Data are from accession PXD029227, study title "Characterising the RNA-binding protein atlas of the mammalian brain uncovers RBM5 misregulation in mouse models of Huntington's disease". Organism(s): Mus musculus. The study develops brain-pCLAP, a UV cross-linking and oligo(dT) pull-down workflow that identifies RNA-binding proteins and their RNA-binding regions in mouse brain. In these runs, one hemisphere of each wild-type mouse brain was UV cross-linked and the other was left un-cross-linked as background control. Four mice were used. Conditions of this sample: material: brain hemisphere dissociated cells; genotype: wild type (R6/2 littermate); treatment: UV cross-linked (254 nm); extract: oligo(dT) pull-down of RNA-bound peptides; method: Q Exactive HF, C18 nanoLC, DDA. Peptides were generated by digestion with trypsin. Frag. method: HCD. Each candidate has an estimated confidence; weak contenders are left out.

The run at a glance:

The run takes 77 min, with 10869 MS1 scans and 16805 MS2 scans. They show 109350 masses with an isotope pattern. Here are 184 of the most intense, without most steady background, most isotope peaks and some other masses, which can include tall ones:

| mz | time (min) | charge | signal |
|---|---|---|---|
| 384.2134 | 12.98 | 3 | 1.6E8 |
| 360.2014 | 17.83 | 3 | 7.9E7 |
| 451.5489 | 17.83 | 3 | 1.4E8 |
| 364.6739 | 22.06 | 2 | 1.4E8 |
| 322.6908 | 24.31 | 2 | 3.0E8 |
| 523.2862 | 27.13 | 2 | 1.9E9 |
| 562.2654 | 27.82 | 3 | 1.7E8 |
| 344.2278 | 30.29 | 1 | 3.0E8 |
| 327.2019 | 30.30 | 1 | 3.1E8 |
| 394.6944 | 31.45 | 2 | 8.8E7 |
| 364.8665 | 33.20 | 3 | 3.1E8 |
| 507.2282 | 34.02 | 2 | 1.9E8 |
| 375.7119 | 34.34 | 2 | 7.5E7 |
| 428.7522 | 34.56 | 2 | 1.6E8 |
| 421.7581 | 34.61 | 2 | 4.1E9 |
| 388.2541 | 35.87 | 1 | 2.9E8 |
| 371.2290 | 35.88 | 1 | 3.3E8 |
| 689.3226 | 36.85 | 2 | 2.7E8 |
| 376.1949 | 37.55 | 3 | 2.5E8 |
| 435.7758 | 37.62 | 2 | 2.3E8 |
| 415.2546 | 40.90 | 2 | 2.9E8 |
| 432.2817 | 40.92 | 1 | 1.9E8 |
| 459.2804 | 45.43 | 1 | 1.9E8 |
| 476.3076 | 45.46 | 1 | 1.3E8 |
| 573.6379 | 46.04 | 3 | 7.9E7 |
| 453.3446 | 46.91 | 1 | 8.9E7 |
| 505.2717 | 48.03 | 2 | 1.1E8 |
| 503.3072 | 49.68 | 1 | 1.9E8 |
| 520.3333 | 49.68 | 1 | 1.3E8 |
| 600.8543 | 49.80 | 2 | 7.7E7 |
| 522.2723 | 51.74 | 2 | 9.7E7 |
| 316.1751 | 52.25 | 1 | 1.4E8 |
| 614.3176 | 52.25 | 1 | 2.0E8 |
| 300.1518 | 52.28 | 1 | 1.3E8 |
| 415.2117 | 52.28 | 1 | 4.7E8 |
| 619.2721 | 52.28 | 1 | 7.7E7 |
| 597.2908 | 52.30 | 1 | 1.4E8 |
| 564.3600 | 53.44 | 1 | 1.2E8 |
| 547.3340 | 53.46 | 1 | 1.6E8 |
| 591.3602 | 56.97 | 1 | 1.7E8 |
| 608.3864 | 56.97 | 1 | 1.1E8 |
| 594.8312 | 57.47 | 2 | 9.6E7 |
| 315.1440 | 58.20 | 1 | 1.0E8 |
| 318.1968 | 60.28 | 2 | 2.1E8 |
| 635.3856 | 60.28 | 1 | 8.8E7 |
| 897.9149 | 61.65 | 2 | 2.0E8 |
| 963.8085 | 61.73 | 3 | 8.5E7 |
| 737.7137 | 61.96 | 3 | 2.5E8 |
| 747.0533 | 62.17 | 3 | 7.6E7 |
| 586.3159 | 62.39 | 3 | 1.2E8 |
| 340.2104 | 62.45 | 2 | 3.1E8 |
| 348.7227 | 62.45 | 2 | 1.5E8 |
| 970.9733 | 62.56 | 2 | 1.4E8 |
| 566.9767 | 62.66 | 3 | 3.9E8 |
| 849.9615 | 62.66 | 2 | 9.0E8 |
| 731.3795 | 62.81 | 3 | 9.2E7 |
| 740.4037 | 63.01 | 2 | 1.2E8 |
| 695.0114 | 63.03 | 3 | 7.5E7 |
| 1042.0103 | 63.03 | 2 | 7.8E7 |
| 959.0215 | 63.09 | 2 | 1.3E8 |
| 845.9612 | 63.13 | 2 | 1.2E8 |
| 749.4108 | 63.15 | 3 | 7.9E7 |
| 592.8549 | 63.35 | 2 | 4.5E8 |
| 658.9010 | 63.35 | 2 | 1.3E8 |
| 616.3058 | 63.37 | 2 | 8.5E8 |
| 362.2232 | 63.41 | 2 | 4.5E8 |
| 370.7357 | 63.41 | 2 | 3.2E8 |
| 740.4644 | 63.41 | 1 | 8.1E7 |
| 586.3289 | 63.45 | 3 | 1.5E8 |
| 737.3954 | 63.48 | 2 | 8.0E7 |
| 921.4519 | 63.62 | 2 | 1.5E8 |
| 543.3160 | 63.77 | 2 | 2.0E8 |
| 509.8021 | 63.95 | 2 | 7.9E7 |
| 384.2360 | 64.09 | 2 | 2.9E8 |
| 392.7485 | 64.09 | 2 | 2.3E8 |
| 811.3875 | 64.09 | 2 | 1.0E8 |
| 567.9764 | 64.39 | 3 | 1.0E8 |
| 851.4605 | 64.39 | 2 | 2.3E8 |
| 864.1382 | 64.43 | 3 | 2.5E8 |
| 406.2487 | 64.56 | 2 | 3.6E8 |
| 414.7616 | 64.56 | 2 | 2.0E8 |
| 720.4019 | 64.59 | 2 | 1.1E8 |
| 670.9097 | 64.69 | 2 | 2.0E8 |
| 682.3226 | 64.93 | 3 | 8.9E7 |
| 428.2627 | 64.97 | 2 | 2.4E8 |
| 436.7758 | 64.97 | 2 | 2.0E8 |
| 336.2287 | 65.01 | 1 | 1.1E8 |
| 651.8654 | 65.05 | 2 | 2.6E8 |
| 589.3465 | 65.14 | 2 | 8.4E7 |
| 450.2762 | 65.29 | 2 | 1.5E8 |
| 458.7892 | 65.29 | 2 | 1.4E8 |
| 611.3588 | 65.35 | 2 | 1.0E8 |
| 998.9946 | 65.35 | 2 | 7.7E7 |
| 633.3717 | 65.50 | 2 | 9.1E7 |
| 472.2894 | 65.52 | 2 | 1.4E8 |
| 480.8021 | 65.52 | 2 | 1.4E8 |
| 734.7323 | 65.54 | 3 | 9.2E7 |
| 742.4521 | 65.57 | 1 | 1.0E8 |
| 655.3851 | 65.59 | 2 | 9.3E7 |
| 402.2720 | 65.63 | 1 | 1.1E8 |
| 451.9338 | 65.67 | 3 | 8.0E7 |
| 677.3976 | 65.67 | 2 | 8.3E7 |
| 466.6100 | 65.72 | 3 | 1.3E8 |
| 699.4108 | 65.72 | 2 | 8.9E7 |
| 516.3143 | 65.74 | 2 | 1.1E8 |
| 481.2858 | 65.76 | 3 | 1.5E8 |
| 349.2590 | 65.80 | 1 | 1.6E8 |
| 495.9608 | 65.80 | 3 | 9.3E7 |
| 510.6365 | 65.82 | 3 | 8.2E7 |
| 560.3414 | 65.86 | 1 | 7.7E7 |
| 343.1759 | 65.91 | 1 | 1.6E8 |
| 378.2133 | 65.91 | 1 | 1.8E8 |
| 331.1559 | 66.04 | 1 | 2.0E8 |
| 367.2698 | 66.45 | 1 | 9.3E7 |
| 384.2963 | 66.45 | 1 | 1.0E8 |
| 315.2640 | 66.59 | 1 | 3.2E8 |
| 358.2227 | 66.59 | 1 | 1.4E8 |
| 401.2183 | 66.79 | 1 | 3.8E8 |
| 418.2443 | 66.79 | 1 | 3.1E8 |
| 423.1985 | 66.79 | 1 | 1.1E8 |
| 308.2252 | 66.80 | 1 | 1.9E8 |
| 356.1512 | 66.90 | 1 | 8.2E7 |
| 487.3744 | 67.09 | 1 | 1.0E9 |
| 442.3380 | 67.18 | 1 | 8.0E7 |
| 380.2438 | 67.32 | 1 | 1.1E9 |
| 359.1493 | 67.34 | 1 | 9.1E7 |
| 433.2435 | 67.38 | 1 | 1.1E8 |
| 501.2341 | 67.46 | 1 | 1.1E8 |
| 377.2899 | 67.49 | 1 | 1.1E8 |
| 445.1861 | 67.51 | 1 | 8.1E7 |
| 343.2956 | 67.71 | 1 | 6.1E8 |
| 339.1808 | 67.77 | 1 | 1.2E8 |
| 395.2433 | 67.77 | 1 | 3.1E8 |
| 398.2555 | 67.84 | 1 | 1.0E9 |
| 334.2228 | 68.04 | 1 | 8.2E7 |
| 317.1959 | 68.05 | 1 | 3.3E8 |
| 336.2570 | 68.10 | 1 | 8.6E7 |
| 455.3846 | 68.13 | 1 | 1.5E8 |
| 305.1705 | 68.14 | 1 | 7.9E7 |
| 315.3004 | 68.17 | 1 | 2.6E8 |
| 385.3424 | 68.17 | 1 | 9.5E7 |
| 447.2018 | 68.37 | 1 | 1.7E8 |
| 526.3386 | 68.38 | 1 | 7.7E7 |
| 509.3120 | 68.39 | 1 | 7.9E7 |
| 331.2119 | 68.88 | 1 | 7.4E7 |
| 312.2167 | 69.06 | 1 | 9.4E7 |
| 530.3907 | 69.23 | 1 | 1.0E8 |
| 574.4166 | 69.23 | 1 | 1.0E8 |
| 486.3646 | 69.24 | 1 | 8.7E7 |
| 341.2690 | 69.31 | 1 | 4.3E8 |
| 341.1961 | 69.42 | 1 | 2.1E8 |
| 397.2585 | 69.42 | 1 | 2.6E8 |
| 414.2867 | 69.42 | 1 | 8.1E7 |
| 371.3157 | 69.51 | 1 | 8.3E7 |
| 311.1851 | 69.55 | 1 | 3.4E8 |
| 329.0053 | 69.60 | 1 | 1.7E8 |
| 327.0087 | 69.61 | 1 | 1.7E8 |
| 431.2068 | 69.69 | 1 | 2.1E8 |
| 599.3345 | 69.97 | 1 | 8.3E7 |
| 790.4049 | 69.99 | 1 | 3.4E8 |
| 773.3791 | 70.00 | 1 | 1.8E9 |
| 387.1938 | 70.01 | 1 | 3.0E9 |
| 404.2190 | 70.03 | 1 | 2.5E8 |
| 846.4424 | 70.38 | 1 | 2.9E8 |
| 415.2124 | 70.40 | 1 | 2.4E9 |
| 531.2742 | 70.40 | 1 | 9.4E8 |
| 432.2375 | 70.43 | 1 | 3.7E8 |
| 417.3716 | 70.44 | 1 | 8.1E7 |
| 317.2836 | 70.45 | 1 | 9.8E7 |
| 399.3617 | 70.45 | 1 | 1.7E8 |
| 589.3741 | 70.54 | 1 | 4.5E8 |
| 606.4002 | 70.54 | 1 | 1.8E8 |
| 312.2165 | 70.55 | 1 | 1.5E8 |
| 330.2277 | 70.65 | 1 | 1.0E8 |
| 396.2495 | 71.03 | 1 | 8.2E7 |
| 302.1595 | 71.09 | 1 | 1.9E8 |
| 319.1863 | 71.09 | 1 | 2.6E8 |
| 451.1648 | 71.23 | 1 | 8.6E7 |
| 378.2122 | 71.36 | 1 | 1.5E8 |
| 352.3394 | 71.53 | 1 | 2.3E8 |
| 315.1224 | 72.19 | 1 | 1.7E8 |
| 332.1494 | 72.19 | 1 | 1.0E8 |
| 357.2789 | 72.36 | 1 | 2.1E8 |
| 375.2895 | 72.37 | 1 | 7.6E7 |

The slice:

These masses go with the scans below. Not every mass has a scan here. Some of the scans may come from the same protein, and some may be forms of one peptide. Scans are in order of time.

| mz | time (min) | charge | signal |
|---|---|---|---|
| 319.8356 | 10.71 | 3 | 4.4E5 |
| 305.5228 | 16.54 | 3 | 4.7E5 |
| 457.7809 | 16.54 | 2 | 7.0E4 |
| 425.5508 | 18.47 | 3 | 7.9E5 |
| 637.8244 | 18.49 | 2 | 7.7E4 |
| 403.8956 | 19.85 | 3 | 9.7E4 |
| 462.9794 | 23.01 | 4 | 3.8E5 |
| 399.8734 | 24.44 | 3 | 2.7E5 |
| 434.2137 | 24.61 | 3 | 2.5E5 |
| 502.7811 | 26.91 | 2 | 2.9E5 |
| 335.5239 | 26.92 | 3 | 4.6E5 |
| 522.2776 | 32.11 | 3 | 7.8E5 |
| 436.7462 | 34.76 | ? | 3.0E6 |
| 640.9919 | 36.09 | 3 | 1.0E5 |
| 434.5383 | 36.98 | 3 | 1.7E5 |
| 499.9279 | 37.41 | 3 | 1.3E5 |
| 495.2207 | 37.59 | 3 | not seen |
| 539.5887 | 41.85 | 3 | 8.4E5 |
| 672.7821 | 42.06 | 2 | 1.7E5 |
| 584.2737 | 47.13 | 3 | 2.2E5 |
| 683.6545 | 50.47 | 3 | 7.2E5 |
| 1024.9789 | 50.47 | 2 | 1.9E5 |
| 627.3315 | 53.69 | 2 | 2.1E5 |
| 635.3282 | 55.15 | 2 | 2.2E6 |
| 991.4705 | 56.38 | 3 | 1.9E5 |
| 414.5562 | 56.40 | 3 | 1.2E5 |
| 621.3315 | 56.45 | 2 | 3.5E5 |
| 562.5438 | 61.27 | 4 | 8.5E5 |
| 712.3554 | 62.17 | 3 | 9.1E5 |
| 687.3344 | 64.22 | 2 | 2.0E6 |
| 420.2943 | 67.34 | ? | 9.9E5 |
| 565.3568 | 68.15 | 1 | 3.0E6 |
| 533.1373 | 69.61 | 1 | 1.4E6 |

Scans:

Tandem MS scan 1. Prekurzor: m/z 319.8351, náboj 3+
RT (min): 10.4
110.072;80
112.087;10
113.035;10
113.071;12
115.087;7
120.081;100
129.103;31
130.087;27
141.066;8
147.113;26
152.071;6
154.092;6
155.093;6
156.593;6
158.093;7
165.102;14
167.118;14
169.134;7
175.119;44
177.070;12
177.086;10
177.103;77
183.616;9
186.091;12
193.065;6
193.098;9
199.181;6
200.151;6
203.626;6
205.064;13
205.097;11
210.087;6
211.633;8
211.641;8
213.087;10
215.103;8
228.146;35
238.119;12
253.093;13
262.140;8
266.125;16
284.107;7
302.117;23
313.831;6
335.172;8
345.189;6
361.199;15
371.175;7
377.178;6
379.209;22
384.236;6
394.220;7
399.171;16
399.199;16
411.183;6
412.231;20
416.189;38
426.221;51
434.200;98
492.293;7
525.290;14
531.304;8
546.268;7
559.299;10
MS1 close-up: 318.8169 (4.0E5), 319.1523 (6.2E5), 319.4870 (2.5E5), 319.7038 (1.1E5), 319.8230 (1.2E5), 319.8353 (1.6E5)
Candidate: RAPSFHDK (near certain)
Ions assigned: imm H at 110.072, imm R-17 at 112.087, imm F at 120.081, y1-18 at 129.103, y1-17 at 130.087, y1 at 147.113, a2 at 200.151, b2 at 228.146, y2 at 262.140, parent-18(3+) at 313.831, a4 at 384.236, b4-18 at 394.220, y3 at 399.199, b4 at 412.231, a5 at 531.304, y4 at 546.268, b5 at 559.299

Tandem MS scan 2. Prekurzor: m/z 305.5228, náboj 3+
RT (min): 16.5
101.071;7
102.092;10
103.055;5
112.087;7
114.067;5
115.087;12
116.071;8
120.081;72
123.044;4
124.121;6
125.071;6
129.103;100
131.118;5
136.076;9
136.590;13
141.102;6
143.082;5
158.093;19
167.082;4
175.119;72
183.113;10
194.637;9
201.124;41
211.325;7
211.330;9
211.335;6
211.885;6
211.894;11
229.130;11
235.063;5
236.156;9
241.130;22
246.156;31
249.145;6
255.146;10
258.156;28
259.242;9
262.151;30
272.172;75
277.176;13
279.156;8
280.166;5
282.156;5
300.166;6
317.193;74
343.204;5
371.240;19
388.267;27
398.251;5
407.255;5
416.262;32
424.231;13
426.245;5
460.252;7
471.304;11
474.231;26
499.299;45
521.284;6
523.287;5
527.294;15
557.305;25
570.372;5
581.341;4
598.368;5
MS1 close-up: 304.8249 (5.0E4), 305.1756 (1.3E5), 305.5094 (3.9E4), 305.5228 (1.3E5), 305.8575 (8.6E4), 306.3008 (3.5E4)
Candidate: TRLQVAAR (near certain)
Ions assigned: imm Q at 101.071, imm R-17 at 112.087, y1-17 at 158.093, y1 at 175.119, y2-17 at 229.130, b2-17 at 241.130, y2 at 246.156, b2 at 258.156, y3-17 at 300.166, y3 at 317.193, b3 at 371.240, y4-18 at 398.251, y7(2+) at 407.255, y4 at 416.262, a4 at 471.304, b4 at 499.299, y5-17 at 527.294, a5 at 570.372, b5-17 at 581.341, b5 at 598.368

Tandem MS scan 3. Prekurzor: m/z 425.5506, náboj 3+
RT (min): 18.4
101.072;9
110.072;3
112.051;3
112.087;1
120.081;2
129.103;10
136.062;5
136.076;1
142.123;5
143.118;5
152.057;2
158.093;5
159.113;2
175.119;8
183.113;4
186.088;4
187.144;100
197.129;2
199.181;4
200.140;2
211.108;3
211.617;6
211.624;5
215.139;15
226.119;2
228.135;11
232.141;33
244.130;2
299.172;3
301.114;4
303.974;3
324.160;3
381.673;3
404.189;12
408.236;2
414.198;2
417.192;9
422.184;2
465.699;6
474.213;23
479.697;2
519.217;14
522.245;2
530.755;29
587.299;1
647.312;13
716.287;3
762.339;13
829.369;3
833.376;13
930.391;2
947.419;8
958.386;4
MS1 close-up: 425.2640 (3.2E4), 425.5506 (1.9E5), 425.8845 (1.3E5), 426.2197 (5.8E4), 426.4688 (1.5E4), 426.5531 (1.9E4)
Candidate: TIINADKDGDGR (near certain)
Ions assigned: imm R-17 at 112.087, y1-17 at 158.093, y1 at 175.119, int. NA at 186.088, a2 at 187.144, b2-18 at 197.129, int. IN-28 at 200.140, b2 at 215.139, int. IN at 228.135, y2 at 232.141, int. DK at 244.130, int. INA at 299.172, int. NAD at 301.114, y6(2+) at 324.160, y7(2+) at 381.673, y4 at 404.189, int. INAD at 414.198, y8(2+) at 417.192, y9-17(2+) at 465.699, y9(2+) at 474.213, y5 at 519.217, y10(2+) at 530.755, y11(2+) at 587.299, y6 at 647.312, y7 at 762.339, y8 at 833.376, y9-17 at 930.391, y9 at 947.419

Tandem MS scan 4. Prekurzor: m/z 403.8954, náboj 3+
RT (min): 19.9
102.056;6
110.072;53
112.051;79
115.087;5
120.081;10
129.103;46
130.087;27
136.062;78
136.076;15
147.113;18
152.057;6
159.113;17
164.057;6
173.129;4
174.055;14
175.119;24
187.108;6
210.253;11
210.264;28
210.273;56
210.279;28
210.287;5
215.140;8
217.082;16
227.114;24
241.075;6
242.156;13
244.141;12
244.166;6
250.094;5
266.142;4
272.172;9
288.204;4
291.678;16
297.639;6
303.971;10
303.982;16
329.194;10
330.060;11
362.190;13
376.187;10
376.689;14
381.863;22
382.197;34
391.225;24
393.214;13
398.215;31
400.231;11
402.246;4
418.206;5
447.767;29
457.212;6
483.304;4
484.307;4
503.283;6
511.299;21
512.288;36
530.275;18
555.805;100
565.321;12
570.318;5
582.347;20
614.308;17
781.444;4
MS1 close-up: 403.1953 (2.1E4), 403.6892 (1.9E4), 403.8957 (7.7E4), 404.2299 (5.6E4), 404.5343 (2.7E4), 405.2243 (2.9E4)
Candidate: VSEIAQPGRPR (near certain)
Ions assigned: imm E at 102.056, a2 at 159.113, y1 at 175.119, b2 at 187.108, y2 at 272.172, y5(2+) at 291.678, y7(2+) at 391.225, parent-17(3+) at 398.215, y8(2+) at 447.767, y9-18(2+) at 503.283, y9(2+) at 512.288, y10(2+) at 555.805, y5-17 at 565.321, y5 at 582.347, y7 at 781.444

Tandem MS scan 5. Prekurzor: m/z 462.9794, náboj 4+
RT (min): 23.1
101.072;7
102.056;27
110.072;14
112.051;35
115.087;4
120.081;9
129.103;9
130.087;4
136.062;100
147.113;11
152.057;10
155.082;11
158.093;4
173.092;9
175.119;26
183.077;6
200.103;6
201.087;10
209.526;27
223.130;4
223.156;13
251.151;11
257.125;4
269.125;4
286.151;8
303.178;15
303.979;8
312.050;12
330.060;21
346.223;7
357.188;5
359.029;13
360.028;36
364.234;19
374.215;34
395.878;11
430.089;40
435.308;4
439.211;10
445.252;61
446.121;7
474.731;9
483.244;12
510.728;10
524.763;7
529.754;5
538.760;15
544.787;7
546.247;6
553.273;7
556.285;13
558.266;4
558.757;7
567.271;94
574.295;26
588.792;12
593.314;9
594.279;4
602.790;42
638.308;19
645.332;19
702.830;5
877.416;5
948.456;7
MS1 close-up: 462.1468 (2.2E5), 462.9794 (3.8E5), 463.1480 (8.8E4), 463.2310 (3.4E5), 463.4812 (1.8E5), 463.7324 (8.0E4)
Candidate: no peptide assigned

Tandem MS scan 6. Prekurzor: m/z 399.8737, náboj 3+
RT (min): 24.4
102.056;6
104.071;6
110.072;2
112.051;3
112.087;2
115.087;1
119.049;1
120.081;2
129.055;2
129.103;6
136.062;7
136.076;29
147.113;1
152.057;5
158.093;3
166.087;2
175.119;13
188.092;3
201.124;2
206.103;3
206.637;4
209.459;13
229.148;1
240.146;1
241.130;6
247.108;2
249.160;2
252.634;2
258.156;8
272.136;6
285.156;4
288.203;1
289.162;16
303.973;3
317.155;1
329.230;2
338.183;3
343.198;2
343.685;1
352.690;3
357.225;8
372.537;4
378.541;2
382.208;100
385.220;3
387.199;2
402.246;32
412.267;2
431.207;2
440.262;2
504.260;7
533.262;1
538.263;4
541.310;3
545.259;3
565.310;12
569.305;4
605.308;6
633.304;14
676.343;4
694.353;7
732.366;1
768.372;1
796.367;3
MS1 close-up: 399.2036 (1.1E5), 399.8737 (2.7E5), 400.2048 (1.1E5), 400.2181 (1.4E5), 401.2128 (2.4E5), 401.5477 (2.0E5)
Candidate: TRVM[Oxidation]EYINR (near certain)
Ions assigned: imm E at 102.056, imm R-17 at 112.087, imm Y at 136.076, y1-17 at 158.093, y1 at 175.119, b2-18 at 240.146, b2-17 at 241.130, b4(2+) at 252.634, b2 at 258.156, y2-17 at 272.136, y2 at 289.162, b5(2+) at 317.155, a3 at 329.230, b3 at 357.225, parent-64(3+) at 378.541, y3-17 at 385.220, y3 at 402.246, b4-64 at 440.262, b4 at 504.260, y4 at 565.310, b5-64 at 569.305, a5 at 605.308, b5 at 633.304, y5-18 at 676.343, y5 at 694.353, b6-64 at 732.366, a6 at 768.372, b6 at 796.367

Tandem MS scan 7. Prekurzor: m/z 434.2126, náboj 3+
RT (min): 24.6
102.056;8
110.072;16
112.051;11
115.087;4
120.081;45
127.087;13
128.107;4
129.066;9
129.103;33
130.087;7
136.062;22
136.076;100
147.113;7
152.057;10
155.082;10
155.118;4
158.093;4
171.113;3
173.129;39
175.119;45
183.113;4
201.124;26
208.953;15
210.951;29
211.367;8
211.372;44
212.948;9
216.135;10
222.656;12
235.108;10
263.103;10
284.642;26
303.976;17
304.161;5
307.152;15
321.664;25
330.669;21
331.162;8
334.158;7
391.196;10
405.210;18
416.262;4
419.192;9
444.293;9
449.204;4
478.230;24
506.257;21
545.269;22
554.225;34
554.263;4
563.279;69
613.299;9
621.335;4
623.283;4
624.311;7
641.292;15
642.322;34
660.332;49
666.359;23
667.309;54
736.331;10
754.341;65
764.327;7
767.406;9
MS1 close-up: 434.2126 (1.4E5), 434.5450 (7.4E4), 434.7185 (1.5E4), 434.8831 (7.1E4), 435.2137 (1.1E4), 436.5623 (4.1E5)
Candidate: SKDFYPGTTER (near certain)
Ions assigned: imm E at 102.056, imm F at 120.081, int. PG-28 at 127.087, imm Y at 136.076, int. PG at 155.082, y1-17 at 158.093, y1 at 175.119, b2 at 216.135, int. DF-28 at 235.108, int. DF at 263.103, y2 at 304.161, y6-18(2+) at 321.664, y6(2+) at 330.669, b3 at 331.162, int. KDF at 391.196, y3 at 405.210, int. YPGT at 419.192, b4 at 478.230, y4 at 506.257, y5-18 at 545.269, int. KDFY at 554.263, y5 at 563.279, a5 at 613.299, b5-18 at 623.283, b5 at 641.292, y6-18 at 642.322, y6 at 660.332

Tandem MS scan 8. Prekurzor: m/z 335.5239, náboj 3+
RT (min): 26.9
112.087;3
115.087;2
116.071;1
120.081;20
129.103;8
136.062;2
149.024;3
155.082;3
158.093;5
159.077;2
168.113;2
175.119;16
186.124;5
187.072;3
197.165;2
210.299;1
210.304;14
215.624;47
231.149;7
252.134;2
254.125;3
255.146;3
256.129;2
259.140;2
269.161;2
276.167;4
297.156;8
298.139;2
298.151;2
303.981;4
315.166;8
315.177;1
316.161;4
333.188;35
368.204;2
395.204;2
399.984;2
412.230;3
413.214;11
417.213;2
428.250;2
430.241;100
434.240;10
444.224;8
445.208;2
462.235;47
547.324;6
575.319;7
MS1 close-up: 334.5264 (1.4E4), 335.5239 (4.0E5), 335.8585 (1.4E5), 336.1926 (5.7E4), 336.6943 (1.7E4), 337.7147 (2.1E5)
Candidate: KGEFLPGTR (near certain)
Ions assigned: imm R-17 at 112.087, imm F at 120.081, int. PG at 155.082, y1-17 at 158.093, int. GT at 159.077, b2-18 at 168.113, y1 at 175.119, b2 at 186.124, int. GE at 187.072, y4(2+) at 215.624, int. PGT at 256.129, y2-17 at 259.140, y2 at 276.167, b3-18 at 297.156, b3-17 at 298.139, b3 at 315.166, y3-18 at 315.177, y3-17 at 316.161, y3 at 333.188, y4-18 at 412.230, y4-17 at 413.214, y4 at 430.241, a4 at 434.240, b4-18 at 444.224, b4-17 at 445.208, b4 at 462.235, a5 at 547.324, b5 at 575.319

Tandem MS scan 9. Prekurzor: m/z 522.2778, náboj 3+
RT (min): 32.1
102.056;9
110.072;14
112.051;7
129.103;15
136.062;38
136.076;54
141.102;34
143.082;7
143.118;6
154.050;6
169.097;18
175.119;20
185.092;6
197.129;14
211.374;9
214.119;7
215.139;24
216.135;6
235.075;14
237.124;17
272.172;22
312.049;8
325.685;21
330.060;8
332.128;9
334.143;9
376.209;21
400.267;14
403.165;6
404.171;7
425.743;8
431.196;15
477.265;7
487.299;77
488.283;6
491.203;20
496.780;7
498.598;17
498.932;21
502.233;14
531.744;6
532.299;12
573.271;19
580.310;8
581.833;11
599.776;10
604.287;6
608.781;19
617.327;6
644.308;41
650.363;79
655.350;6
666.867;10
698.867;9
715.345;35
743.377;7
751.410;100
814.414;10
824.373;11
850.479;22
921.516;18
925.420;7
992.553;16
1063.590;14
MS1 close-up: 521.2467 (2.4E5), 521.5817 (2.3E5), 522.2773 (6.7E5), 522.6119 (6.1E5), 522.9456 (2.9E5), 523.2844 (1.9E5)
Candidate: APSM[Oxidation]VAAAVTYSKPR (near certain)
Ions assigned: imm Y at 136.076, a2 at 141.102, int. AA at 143.082, b2 at 169.097, y1 at 175.119, int. PS at 185.092, int. AAA at 214.119, int. SK at 216.135, int. SM[Oxidation] at 235.075, y2 at 272.172, y5(2+) at 325.685, int. PSM[Oxidation] at 332.128, int. SM[Oxidation]V at 334.143, y6(2+) at 376.209, y3 at 400.267, b4 at 403.165, y7(2+) at 425.743, int. PSM[Oxidation]V at 431.196, y4 at 487.299, y9(2+) at 496.780, y14(3+) at 498.598, y14(3+)+i at 498.932, b5 at 502.233, y10(2+) at 532.299, b6 at 573.271, b7-64 at 580.310, y11(2+) at 581.833, b7 at 644.308, y5 at 650.363, y12(2+) at 655.350, y13-64(2+) at 666.867, y13(2+) at 698.867, b8 at 715.345, y6 at 751.410, b9 at 814.414, y7 at 850.479, y8 at 921.516, y9 at 992.553, y10 at 1063.590

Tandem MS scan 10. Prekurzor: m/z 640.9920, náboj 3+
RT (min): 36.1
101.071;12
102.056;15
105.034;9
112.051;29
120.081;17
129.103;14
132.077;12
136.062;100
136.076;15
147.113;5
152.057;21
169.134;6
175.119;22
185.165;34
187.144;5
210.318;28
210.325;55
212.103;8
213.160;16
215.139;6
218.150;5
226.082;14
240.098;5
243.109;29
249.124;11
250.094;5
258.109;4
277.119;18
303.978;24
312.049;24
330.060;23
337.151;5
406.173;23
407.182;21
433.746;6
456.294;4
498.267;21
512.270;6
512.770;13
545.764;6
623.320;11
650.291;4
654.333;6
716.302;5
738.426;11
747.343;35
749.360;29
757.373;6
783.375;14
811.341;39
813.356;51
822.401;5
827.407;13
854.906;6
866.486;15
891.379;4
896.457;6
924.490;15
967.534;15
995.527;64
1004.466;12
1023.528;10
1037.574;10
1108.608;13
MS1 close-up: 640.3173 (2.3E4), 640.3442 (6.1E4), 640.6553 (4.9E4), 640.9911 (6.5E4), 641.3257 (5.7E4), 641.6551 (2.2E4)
Candidate: VLSRPNAQELPSM[Dioxidation]YQR (very likely)
Ions assigned: imm Q at 101.071, imm E at 102.056, imm Y at 136.076, y1 at 175.119, a2 at 185.165, b2 at 213.160, y6(2+) at 407.182, b8(2+) at 433.746, b4 at 456.294, b9(2+) at 498.267, y5 at 716.302, b7 at 738.426, y6 at 813.356, y14(2+) at 854.906, b8 at 866.486, a9 at 967.534, b9 at 995.527, b10 at 1108.608

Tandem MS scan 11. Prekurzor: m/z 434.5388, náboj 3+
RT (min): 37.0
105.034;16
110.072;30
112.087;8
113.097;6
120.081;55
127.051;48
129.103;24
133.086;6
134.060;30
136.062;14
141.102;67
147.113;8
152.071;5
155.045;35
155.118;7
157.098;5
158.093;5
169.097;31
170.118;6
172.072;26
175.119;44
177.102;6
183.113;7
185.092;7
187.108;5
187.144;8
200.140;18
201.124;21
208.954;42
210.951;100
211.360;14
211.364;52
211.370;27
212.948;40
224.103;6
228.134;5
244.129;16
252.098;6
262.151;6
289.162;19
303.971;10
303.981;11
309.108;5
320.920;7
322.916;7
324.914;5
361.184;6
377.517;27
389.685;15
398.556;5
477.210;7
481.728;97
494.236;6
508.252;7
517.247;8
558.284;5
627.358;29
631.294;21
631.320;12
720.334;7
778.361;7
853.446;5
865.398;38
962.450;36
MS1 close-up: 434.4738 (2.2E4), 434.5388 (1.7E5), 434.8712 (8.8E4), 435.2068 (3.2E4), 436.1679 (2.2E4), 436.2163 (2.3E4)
Candidate: GNPAPSFHW[Dioxidation]TR (very likely)
Ions assigned: imm H at 110.072, imm R-17 at 112.087, imm F at 120.081, b2-17 at 155.045, y1-17 at 158.093, b2 at 172.072, y1 at 175.119, b3-17 at 252.098, y9(3+) at 377.517, y5(2+) at 389.685, y3-17 at 477.210, y7(2+) at 481.728, y3 at 494.236, y8(2+) at 517.247, y4 at 631.294, y5 at 778.361, y6 at 865.398, y7 at 962.450

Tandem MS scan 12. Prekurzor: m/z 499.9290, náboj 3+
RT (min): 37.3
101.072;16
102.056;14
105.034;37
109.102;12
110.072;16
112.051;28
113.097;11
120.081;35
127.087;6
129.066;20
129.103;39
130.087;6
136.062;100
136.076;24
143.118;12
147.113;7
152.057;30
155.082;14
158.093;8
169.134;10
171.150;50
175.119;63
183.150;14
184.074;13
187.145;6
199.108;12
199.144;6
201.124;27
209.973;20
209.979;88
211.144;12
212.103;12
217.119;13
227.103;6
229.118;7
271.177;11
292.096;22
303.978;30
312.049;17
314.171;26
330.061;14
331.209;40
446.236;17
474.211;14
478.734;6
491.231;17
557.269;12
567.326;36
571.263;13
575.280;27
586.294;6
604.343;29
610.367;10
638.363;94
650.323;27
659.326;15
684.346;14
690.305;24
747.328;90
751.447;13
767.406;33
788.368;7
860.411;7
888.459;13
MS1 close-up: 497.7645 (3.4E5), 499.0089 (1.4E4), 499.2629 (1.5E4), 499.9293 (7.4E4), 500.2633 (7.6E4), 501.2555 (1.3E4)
Candidate: LRAPEALGDEDGVR (near certain)
Ions assigned: imm E at 102.056, b2-17(2+) at 127.087, y1-17 at 158.093, y1 at 175.119, int. EAL at 314.171, y3 at 331.209, y4 at 446.236, y5-18 at 557.269, b5 at 567.326, y5 at 575.280, a6 at 610.367, b6 at 638.363, y6 at 690.305, y7 at 747.328, b7 at 751.447, y8 at 860.411

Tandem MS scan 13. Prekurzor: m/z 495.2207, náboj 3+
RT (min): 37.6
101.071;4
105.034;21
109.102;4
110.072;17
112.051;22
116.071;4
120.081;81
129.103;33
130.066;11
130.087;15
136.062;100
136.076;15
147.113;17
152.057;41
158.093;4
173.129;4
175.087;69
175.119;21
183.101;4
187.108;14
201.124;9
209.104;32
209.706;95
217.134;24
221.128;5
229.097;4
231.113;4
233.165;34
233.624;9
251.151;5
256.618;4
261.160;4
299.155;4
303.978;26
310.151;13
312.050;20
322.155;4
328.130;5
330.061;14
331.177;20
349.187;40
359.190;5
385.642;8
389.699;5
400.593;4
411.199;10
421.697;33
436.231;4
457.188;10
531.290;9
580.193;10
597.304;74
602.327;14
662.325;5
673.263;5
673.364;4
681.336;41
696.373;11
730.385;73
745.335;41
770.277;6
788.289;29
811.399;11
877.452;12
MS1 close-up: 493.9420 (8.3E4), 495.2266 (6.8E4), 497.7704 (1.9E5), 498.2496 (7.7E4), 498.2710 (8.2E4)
Candidate: AHTM[Oxidation]TDDVTFW[Oxidation]K (very likely)
Ions assigned: imm H at 110.072, imm F at 120.081, y1-18 at 129.103, y1-17 at 130.087, y1 at 147.113, b2 at 209.104, b4(2+) at 229.097, y4(2+) at 299.155, b3 at 310.151, b6-18(2+) at 328.130, y2-18 at 331.177, y2 at 349.187, b7-18(2+) at 385.642, b4 at 457.188, y4 at 597.304, b6 at 673.263, y5 at 696.373, b7-18 at 770.277, b7 at 788.289, y6 at 811.399

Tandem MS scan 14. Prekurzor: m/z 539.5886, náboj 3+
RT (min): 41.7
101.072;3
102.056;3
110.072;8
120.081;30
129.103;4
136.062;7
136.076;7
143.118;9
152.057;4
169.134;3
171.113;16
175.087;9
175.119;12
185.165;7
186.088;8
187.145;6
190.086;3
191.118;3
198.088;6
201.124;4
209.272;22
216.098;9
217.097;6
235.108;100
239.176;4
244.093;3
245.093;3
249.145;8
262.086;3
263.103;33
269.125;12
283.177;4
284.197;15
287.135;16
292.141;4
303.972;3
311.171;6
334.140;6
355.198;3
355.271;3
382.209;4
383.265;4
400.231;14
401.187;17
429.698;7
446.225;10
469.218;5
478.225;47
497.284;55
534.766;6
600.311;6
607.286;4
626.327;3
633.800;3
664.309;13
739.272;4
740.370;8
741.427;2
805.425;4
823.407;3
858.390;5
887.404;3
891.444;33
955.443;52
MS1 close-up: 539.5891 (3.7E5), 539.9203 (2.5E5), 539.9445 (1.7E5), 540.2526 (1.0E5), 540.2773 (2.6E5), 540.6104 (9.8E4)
Candidate: DFANTIPGHGGIM[Oxidation]DR (near certain)
Ions assigned: imm H at 110.072, imm F at 120.081, y1 at 175.119, int. AN at 186.088, int. NT-18 at 198.088, int. NT at 216.098, a2 at 235.108, b2-18 at 245.093, b2 at 263.103, int. ANT-18 at 269.125, int. ANT at 287.135, int. PGH at 292.141, b3 at 334.140, y7(2+) at 401.187, y8(2+) at 429.698, y9-64(2+) at 446.225, y9-18(2+) at 469.218, y9(2+) at 478.225, y10(2+) at 534.766, y6-64 at 600.311, y5 at 607.286, y12-17(2+) at 633.800, y6 at 664.309, y8 at 858.390, y9-64 at 891.444, y9 at 955.443
Likely interfering peptide: VALVYGQM[Oxidation]NEPPGAR, 3+, precursor 539.94. Ions: b2 at 171.113, b3 at 284.197, b4 at 383.265, y4 at 400.231, y5 at 497.284, y6 at 626.327, y7 at 740.370, y8 at 887.404

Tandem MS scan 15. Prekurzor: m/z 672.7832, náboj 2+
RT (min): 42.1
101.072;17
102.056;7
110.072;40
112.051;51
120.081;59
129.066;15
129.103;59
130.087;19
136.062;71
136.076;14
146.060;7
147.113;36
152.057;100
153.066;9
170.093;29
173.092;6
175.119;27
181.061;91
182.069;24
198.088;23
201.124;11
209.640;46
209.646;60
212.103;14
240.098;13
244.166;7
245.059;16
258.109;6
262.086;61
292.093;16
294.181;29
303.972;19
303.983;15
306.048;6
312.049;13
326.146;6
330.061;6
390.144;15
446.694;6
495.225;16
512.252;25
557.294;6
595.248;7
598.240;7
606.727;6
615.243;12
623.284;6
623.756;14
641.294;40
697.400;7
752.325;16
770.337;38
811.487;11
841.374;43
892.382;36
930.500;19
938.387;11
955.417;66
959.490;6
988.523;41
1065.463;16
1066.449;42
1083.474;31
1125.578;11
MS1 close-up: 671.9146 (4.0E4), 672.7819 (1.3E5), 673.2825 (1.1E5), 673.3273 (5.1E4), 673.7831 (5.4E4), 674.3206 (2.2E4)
Candidate: NM[Oxidation]QNAEEW[Dioxidation]FK (very likely)
Ions assigned: imm Q at 101.072, imm E at 102.056, imm F at 120.081, y1-18 at 129.103, y1-17 at 130.087, y1 at 147.113, b2-64 at 198.088, b2-17 at 245.059, b2 at 262.086, y2 at 294.181, b3-64 at 326.146, b3 at 390.144, y3-17 at 495.225, y3 at 512.252, y4-18 at 623.284, y4 at 641.294, y5-18 at 752.325, y5 at 770.337, y6 at 841.374, y7-17 at 938.387, y7 at 955.417, y8-18 at 1065.463, y8-17 at 1066.449, y8 at 1083.474

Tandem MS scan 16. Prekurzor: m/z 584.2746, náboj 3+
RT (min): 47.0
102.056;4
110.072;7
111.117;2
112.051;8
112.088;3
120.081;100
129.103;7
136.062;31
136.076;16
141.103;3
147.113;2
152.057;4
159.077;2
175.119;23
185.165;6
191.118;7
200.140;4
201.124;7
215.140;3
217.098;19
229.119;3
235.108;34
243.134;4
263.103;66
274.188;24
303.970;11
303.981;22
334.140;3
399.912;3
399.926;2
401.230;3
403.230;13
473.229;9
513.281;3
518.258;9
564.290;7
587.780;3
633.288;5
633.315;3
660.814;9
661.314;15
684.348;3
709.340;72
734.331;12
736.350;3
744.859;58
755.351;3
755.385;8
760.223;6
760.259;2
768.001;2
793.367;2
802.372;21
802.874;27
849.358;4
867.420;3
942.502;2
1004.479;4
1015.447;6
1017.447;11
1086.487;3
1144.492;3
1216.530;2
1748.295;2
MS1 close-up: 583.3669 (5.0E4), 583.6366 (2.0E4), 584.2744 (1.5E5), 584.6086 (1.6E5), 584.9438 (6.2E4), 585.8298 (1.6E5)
Candidate: FDAPFRPADTDDEVR (near certain)
Ions assigned: imm E at 102.056, imm R-17 at 112.088, imm F at 120.081, y1 at 175.119, int. EV-28 at 201.124, int. EV at 229.119, a2 at 235.108, b2 at 263.103, y2 at 274.188, b3 at 334.140, int. PFR at 401.230, y3 at 403.230, y12(3+) at 473.229, y4 at 518.258, y5 at 633.288, y11(2+) at 660.814, int. PFRPAD at 684.348, y12(2+) at 709.340, y6 at 734.331, y13-17(2+) at 736.350, y13(2+) at 744.859, y14-18(2+) at 793.367, y14(2+) at 802.372, y14(2+)+i at 802.874, y7 at 849.358, y9 at 1017.447, b11-17 at 1216.530

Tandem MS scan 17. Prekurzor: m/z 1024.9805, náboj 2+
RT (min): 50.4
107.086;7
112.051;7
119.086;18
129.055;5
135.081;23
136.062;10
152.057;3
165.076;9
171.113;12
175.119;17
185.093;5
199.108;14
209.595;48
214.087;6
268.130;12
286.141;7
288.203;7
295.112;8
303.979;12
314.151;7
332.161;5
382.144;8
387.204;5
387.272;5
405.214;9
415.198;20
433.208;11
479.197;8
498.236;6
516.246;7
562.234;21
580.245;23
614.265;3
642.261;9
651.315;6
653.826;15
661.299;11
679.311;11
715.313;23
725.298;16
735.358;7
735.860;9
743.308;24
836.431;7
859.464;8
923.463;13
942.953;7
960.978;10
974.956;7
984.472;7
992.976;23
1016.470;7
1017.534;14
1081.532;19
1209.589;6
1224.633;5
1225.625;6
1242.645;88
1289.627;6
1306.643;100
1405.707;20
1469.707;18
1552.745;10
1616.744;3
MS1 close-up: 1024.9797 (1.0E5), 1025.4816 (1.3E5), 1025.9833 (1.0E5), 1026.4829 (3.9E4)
Candidate: TPSFM[Oxidation]YPQGTSSSQM[Oxidation]VLR (near certain)
Ions assigned: a2 at 171.113, y1 at 175.119, int. PS at 185.093, b2 at 199.108, b3-18 at 268.130, b3 at 286.141, y2 at 288.203, int. FM[Oxidation] at 295.112, int. PSF-18 at 314.151, int. PSF at 332.161, int. SFM[Oxidation] at 382.144, y3 at 387.272, a4 at 405.214, b4-18 at 415.198, b4 at 433.208, int. PSFM[Oxidation] at 479.197, b5-64 at 516.246, b5-18 at 562.234, b5 at 580.245, int. PSFM[Oxidation]Y at 642.261, y12(2+) at 653.826, b6-64 at 679.311, a6 at 715.313, b6-18 at 725.298, y13(2+) at 735.358, y13(2+)+i at 735.860, b6 at 743.308, y7 at 836.431, y8-64 at 859.464, y8 at 923.463, parent-64(2+) at 992.976, parent-17(2+) at 1016.470, y10-64 at 1017.534, y10 at 1081.532, y11 at 1209.589, y12-64 at 1242.645, y12-17 at 1289.627, y12 at 1306.643, y13-64 at 1405.707, y13 at 1469.707, y14-64 at 1552.745, y14 at 1616.744

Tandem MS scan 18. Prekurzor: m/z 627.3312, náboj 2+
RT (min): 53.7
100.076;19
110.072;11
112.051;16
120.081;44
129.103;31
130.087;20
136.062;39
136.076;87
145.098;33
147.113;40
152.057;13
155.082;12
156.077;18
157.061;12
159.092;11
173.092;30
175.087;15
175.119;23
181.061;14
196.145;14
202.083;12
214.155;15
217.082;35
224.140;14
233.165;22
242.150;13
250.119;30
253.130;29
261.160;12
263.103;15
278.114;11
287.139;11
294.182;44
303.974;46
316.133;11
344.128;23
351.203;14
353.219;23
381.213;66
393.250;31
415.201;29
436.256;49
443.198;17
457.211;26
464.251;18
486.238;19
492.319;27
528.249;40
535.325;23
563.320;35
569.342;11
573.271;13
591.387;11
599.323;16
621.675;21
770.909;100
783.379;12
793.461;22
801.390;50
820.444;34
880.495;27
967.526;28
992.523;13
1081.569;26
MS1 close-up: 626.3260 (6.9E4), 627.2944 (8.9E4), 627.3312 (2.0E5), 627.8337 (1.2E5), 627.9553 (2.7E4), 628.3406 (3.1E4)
Candidate: ATNSSW[Oxidation]VVVFK (very likely)
Ions assigned: imm F at 120.081, y1-18 at 129.103, y1-17 at 130.087, a2 at 145.098, y1 at 147.113, b2-18 at 155.082, imm W at 159.092, b2 at 173.092, b3 at 287.139, y2 at 294.182, y3 at 393.250, y4 at 492.319, y5 at 591.387, y6 at 793.461, y7 at 880.495, y8 at 967.526, y9 at 1081.569

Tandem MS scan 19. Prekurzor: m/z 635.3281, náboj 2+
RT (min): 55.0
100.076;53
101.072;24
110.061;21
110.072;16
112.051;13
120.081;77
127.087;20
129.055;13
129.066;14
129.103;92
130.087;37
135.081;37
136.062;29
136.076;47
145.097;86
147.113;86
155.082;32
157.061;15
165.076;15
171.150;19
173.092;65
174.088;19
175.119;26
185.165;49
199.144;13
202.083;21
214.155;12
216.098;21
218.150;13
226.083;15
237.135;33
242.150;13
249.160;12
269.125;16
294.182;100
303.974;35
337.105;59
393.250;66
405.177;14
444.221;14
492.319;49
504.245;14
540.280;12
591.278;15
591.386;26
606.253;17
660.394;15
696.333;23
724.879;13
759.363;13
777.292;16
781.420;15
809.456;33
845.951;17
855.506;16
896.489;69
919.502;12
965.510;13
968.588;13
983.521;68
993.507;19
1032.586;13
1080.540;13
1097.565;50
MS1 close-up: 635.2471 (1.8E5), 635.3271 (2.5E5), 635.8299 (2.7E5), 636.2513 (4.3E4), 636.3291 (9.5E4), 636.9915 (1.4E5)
Compared with scan 18, this peptide measures about 15.99 Da heavier. Recurring here: scan 18's b2, y1, y2, y3, y4 and y5. Shifted by that mass: scan 18's y6 to 809.456, y7 to 896.489, y8 to 983.521, y9 to 1097.565.
Candidate: ATNSSW[Dioxidation]VVVFK (very likely)
Ions assigned: imm F at 120.081, y1-18 at 129.103, y1-17 at 130.087, a2 at 145.097, y1 at 147.113, b2-18 at 155.082, int. VV-28 at 171.150, b2 at 173.092, int. NS-28 at 174.088, int. VV at 199.144, int. NS at 202.083, int. TN at 216.098, b3-18 at 269.125, y2 at 294.182, y3 at 393.250, int. SW[Dioxidation]V at 405.177, y4 at 492.319, int. SW[Dioxidation]VV at 504.245, y9-18(2+) at 540.280, y5 at 591.386, y6 at 809.456, y7 at 896.489, y8-18 at 965.510, y8 at 983.521, y9-17 at 1080.540, y9 at 1097.565

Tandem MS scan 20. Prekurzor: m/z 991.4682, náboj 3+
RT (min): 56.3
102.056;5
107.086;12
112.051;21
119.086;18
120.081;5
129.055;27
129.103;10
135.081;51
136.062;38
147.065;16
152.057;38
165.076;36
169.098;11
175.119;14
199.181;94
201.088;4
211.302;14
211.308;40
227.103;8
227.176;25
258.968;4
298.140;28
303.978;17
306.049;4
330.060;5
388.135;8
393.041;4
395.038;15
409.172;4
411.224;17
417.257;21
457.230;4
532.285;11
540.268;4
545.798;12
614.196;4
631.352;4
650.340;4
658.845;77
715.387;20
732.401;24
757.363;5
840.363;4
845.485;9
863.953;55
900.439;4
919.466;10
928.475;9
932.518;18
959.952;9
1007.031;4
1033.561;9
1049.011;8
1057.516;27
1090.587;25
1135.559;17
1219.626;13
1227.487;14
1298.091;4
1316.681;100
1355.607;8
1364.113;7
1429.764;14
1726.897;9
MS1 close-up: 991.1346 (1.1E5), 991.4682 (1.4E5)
Candidate: no confident match

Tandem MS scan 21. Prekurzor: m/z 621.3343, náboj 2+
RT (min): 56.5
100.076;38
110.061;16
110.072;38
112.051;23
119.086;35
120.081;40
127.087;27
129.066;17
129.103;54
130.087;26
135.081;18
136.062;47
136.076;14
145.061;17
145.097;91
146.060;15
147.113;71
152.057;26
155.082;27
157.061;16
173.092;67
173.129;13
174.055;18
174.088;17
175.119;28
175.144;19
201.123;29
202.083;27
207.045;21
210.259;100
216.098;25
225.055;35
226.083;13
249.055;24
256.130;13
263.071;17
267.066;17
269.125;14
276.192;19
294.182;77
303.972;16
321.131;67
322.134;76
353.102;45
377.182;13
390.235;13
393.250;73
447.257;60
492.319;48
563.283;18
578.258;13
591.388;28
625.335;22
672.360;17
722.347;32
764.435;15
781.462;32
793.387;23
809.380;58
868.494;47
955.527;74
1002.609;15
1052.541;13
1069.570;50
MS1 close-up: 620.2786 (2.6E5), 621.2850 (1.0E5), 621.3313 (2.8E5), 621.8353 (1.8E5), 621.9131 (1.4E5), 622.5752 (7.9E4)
Relative to scan 18, this peptide measures about 11.99 Da lighter. Shared peaks include that scan's b2, y1, y2, y3, y4 and y5. Moved by the same mass: that scan's y6 to 781.462, y7 to 868.494, y8 to 955.527, y9 to 1069.570.
Candidate: ATNSSW[Trp->Kynurenin]VVVFK (very likely)
Ions assigned: imm F at 120.081, y1-18 at 129.103, y1-17 at 130.087, a2 at 145.097, y1 at 147.113, b2-18 at 155.082, b2 at 173.092, b3-18 at 269.125, y2 at 294.182, int. SW[Trp->Kynurenin]V at 377.182, y3 at 393.250, y4 at 492.319, y5 at 591.388, y6-17 at 764.435, y6 at 781.462, y7 at 868.494, y8 at 955.527, y9-17 at 1052.541, y9 at 1069.570

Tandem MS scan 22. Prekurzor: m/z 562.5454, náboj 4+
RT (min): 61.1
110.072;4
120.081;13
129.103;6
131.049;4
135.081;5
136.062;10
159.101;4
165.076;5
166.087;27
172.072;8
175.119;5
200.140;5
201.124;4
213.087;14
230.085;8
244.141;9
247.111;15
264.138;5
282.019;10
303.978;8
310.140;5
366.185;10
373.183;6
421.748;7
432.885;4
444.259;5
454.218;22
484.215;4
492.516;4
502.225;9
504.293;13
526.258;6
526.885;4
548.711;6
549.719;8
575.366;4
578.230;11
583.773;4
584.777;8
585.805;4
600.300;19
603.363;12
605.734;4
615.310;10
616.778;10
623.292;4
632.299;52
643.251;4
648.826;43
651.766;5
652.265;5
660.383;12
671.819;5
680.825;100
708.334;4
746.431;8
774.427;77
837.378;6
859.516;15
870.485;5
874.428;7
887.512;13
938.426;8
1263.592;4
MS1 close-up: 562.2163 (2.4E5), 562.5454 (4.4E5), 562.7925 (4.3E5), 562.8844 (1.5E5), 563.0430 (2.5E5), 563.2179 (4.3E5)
Candidate: SRLFVGNLPPDITEEEM[Oxidation]RK (near certain)
Ions assigned: imm F at 120.081, y1-18 at 129.103, int. GN at 172.072, int. PD at 213.087, b2 at 244.141, int. PPD at 310.140, b8(2+) at 444.259, y11(3+) at 454.218, b4 at 504.293, y8(2+) at 526.258, a5 at 575.366, y9(2+) at 583.773, y10-64(2+) at 600.300, b5 at 603.363, y10-18(2+) at 623.292, y10(2+) at 632.299, y11-64(2+) at 648.826, b6 at 660.383, y11-18(2+) at 671.819, y11(2+) at 680.825, y5 at 708.334, a7 at 746.431, b7 at 774.427, y6 at 837.378, a8 at 859.516, b8-17 at 870.485, y7-64 at 874.428, b8 at 887.512, y7 at 938.426, y10 at 1263.592

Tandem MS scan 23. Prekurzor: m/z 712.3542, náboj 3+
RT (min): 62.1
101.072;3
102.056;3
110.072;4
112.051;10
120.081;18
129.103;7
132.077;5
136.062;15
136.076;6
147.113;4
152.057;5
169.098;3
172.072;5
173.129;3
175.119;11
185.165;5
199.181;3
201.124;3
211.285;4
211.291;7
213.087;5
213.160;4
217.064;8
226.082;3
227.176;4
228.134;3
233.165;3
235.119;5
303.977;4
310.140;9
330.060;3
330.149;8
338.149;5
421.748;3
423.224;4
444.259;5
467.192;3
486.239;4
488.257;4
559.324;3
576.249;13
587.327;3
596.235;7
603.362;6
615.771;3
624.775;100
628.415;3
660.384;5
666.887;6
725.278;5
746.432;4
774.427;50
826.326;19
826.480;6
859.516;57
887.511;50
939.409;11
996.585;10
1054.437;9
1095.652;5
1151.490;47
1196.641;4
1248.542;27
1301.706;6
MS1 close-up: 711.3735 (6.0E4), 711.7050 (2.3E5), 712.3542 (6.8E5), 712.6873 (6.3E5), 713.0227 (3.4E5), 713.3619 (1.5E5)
Against scan 22, the neutral mass is about 112.11 Da lighter. The peaks in common include that scan's b5, b6, b7, b8 and b8(2+). Moved by the same mass, divided by the ion's charge: scan 22's y5 to 596.235 (y4 here), y6 to 725.278 (y5 here), y7 to 826.326 (y6 here), y10 to 1151.490 (y9 here), y10(2+) to 576.249 (y9(2+) here).
Candidate: SRLFVGNLPPDITEEEM[Dioxidation]R (very likely)
Ions assigned: imm E at 102.056, imm F at 120.081, int. GN at 172.072, y1 at 175.119, int. PD at 213.087, int. NL at 228.134, int. PPD at 310.140, y2 at 338.149, int. LPPD at 423.224, b8(2+) at 444.259, y3 at 467.192, y9(2+) at 576.249, y4 at 596.235, b5 at 603.362, y10-18(2+) at 615.771, y10(2+) at 624.775, b6 at 660.384, y5 at 725.278, a7 at 746.432, b7 at 774.427, y6 at 826.326, a8 at 859.516, b8 at 887.511, y7 at 939.409, y8 at 1054.437, y9 at 1151.490, b11 at 1196.641, y10 at 1248.542

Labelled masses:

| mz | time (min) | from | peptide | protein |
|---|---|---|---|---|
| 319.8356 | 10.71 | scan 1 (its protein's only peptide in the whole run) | RAPSFHDK | Cox7b (rests on one peptide) |
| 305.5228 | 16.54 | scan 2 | TRLQVAAR | Slc25a12 (or a close relative) |
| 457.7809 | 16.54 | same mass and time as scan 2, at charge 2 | TRLQVAAR | Slc25a12 (or a close relative) |
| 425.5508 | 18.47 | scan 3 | TIINADKDGDGR | Ppp3r1 |
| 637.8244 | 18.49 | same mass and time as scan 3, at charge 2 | TIINADKDGDGR | Ppp3r1 |
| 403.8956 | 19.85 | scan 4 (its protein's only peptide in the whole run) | VSEIAQPGRPR | Bltp1 (rests on one peptide) |
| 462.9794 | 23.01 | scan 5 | unknown | - |
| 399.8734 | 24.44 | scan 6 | TRVM[Oxidation]EYINR | Cltc |
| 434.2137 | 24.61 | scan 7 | SKDFYPGTTER | Nova2 (or a close relative) |
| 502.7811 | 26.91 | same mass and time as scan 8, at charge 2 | KGEFLPGTR | Nova2 |
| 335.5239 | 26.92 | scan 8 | KGEFLPGTR | Nova2 |
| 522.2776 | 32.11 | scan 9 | APSM[Oxidation]VAAAVTYSKPR | Atp5mg |
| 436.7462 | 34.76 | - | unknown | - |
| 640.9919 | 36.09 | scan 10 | VLSRPNAQELPSM[Dioxidation]YQR | Phb2 |
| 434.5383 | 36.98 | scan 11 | GNPAPSFHW[Dioxidation]TR | Nfasc |
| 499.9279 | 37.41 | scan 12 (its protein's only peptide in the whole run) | LRAPEALGDEDGVR | Josd2 (rests on one peptide) |
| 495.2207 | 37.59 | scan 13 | AHTM[Oxidation]TDDVTFW[Oxidation]K | Cltc |
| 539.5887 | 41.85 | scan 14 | DFANTIPGHGGIM[Oxidation]DR | Cds2 (or a close relative) |
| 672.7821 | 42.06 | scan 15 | NM[Oxidation]QNAEEW[Dioxidation]FK | Nefl |
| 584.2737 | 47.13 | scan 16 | FDAPFRPADTDDEVR | Grm2 |
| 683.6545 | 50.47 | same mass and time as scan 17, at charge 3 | TPSFM[Oxidation]YPQGTSSSQM[Oxidation]VLR | Nfasc |
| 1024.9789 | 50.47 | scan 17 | TPSFM[Oxidation]YPQGTSSSQM[Oxidation]VLR | Nfasc |
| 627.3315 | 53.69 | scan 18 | ATNSSW[Oxidation]VVVFK | Snap91 |
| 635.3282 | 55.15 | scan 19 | ATNSSW[Dioxidation]VVVFK | Snap91 |
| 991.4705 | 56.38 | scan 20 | unknown | - |
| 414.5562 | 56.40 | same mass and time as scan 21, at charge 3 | ATNSSW[Trp->Kynurenin]VVVFK | Snap91 |
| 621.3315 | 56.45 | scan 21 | ATNSSW[Trp->Kynurenin]VVVFK | Snap91 |
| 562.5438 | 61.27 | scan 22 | SRLFVGNLPPDITEEEM[Oxidation]RK | Nono |
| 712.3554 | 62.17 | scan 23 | SRLFVGNLPPDITEEEM[Dioxidation]R | Nono |
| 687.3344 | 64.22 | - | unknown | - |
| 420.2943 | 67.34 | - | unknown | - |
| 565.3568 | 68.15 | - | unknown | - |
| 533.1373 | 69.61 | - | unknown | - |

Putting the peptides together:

- Scans 6 and 13: 2 peptides of Clathrin heavy chain 1 (Cltc, Q68FD5). These scans cover residues 101-112 and 1038-1046 of its 1675 residues.
- Scans 7 and 8: 2 peptides of RNA-binding protein Nova-2 (Nova2, A0A1W2P872). These scans cover residues 71-81 and 445-453 of its 492 residues. 1 of the peptides could also come from a close relative.
- Scans 11 and 17: 2 peptides of Neurofascin (Nfasc, Q810U3). These scans cover residues 67-77 and 243-260 of its 1240 residues.
- Scans 22 and 23: 2 peptides of Non-POU domain-containing octamer-binding protein (Nono, Q99K48). These scans cover residues 76-94 of its 473 residues.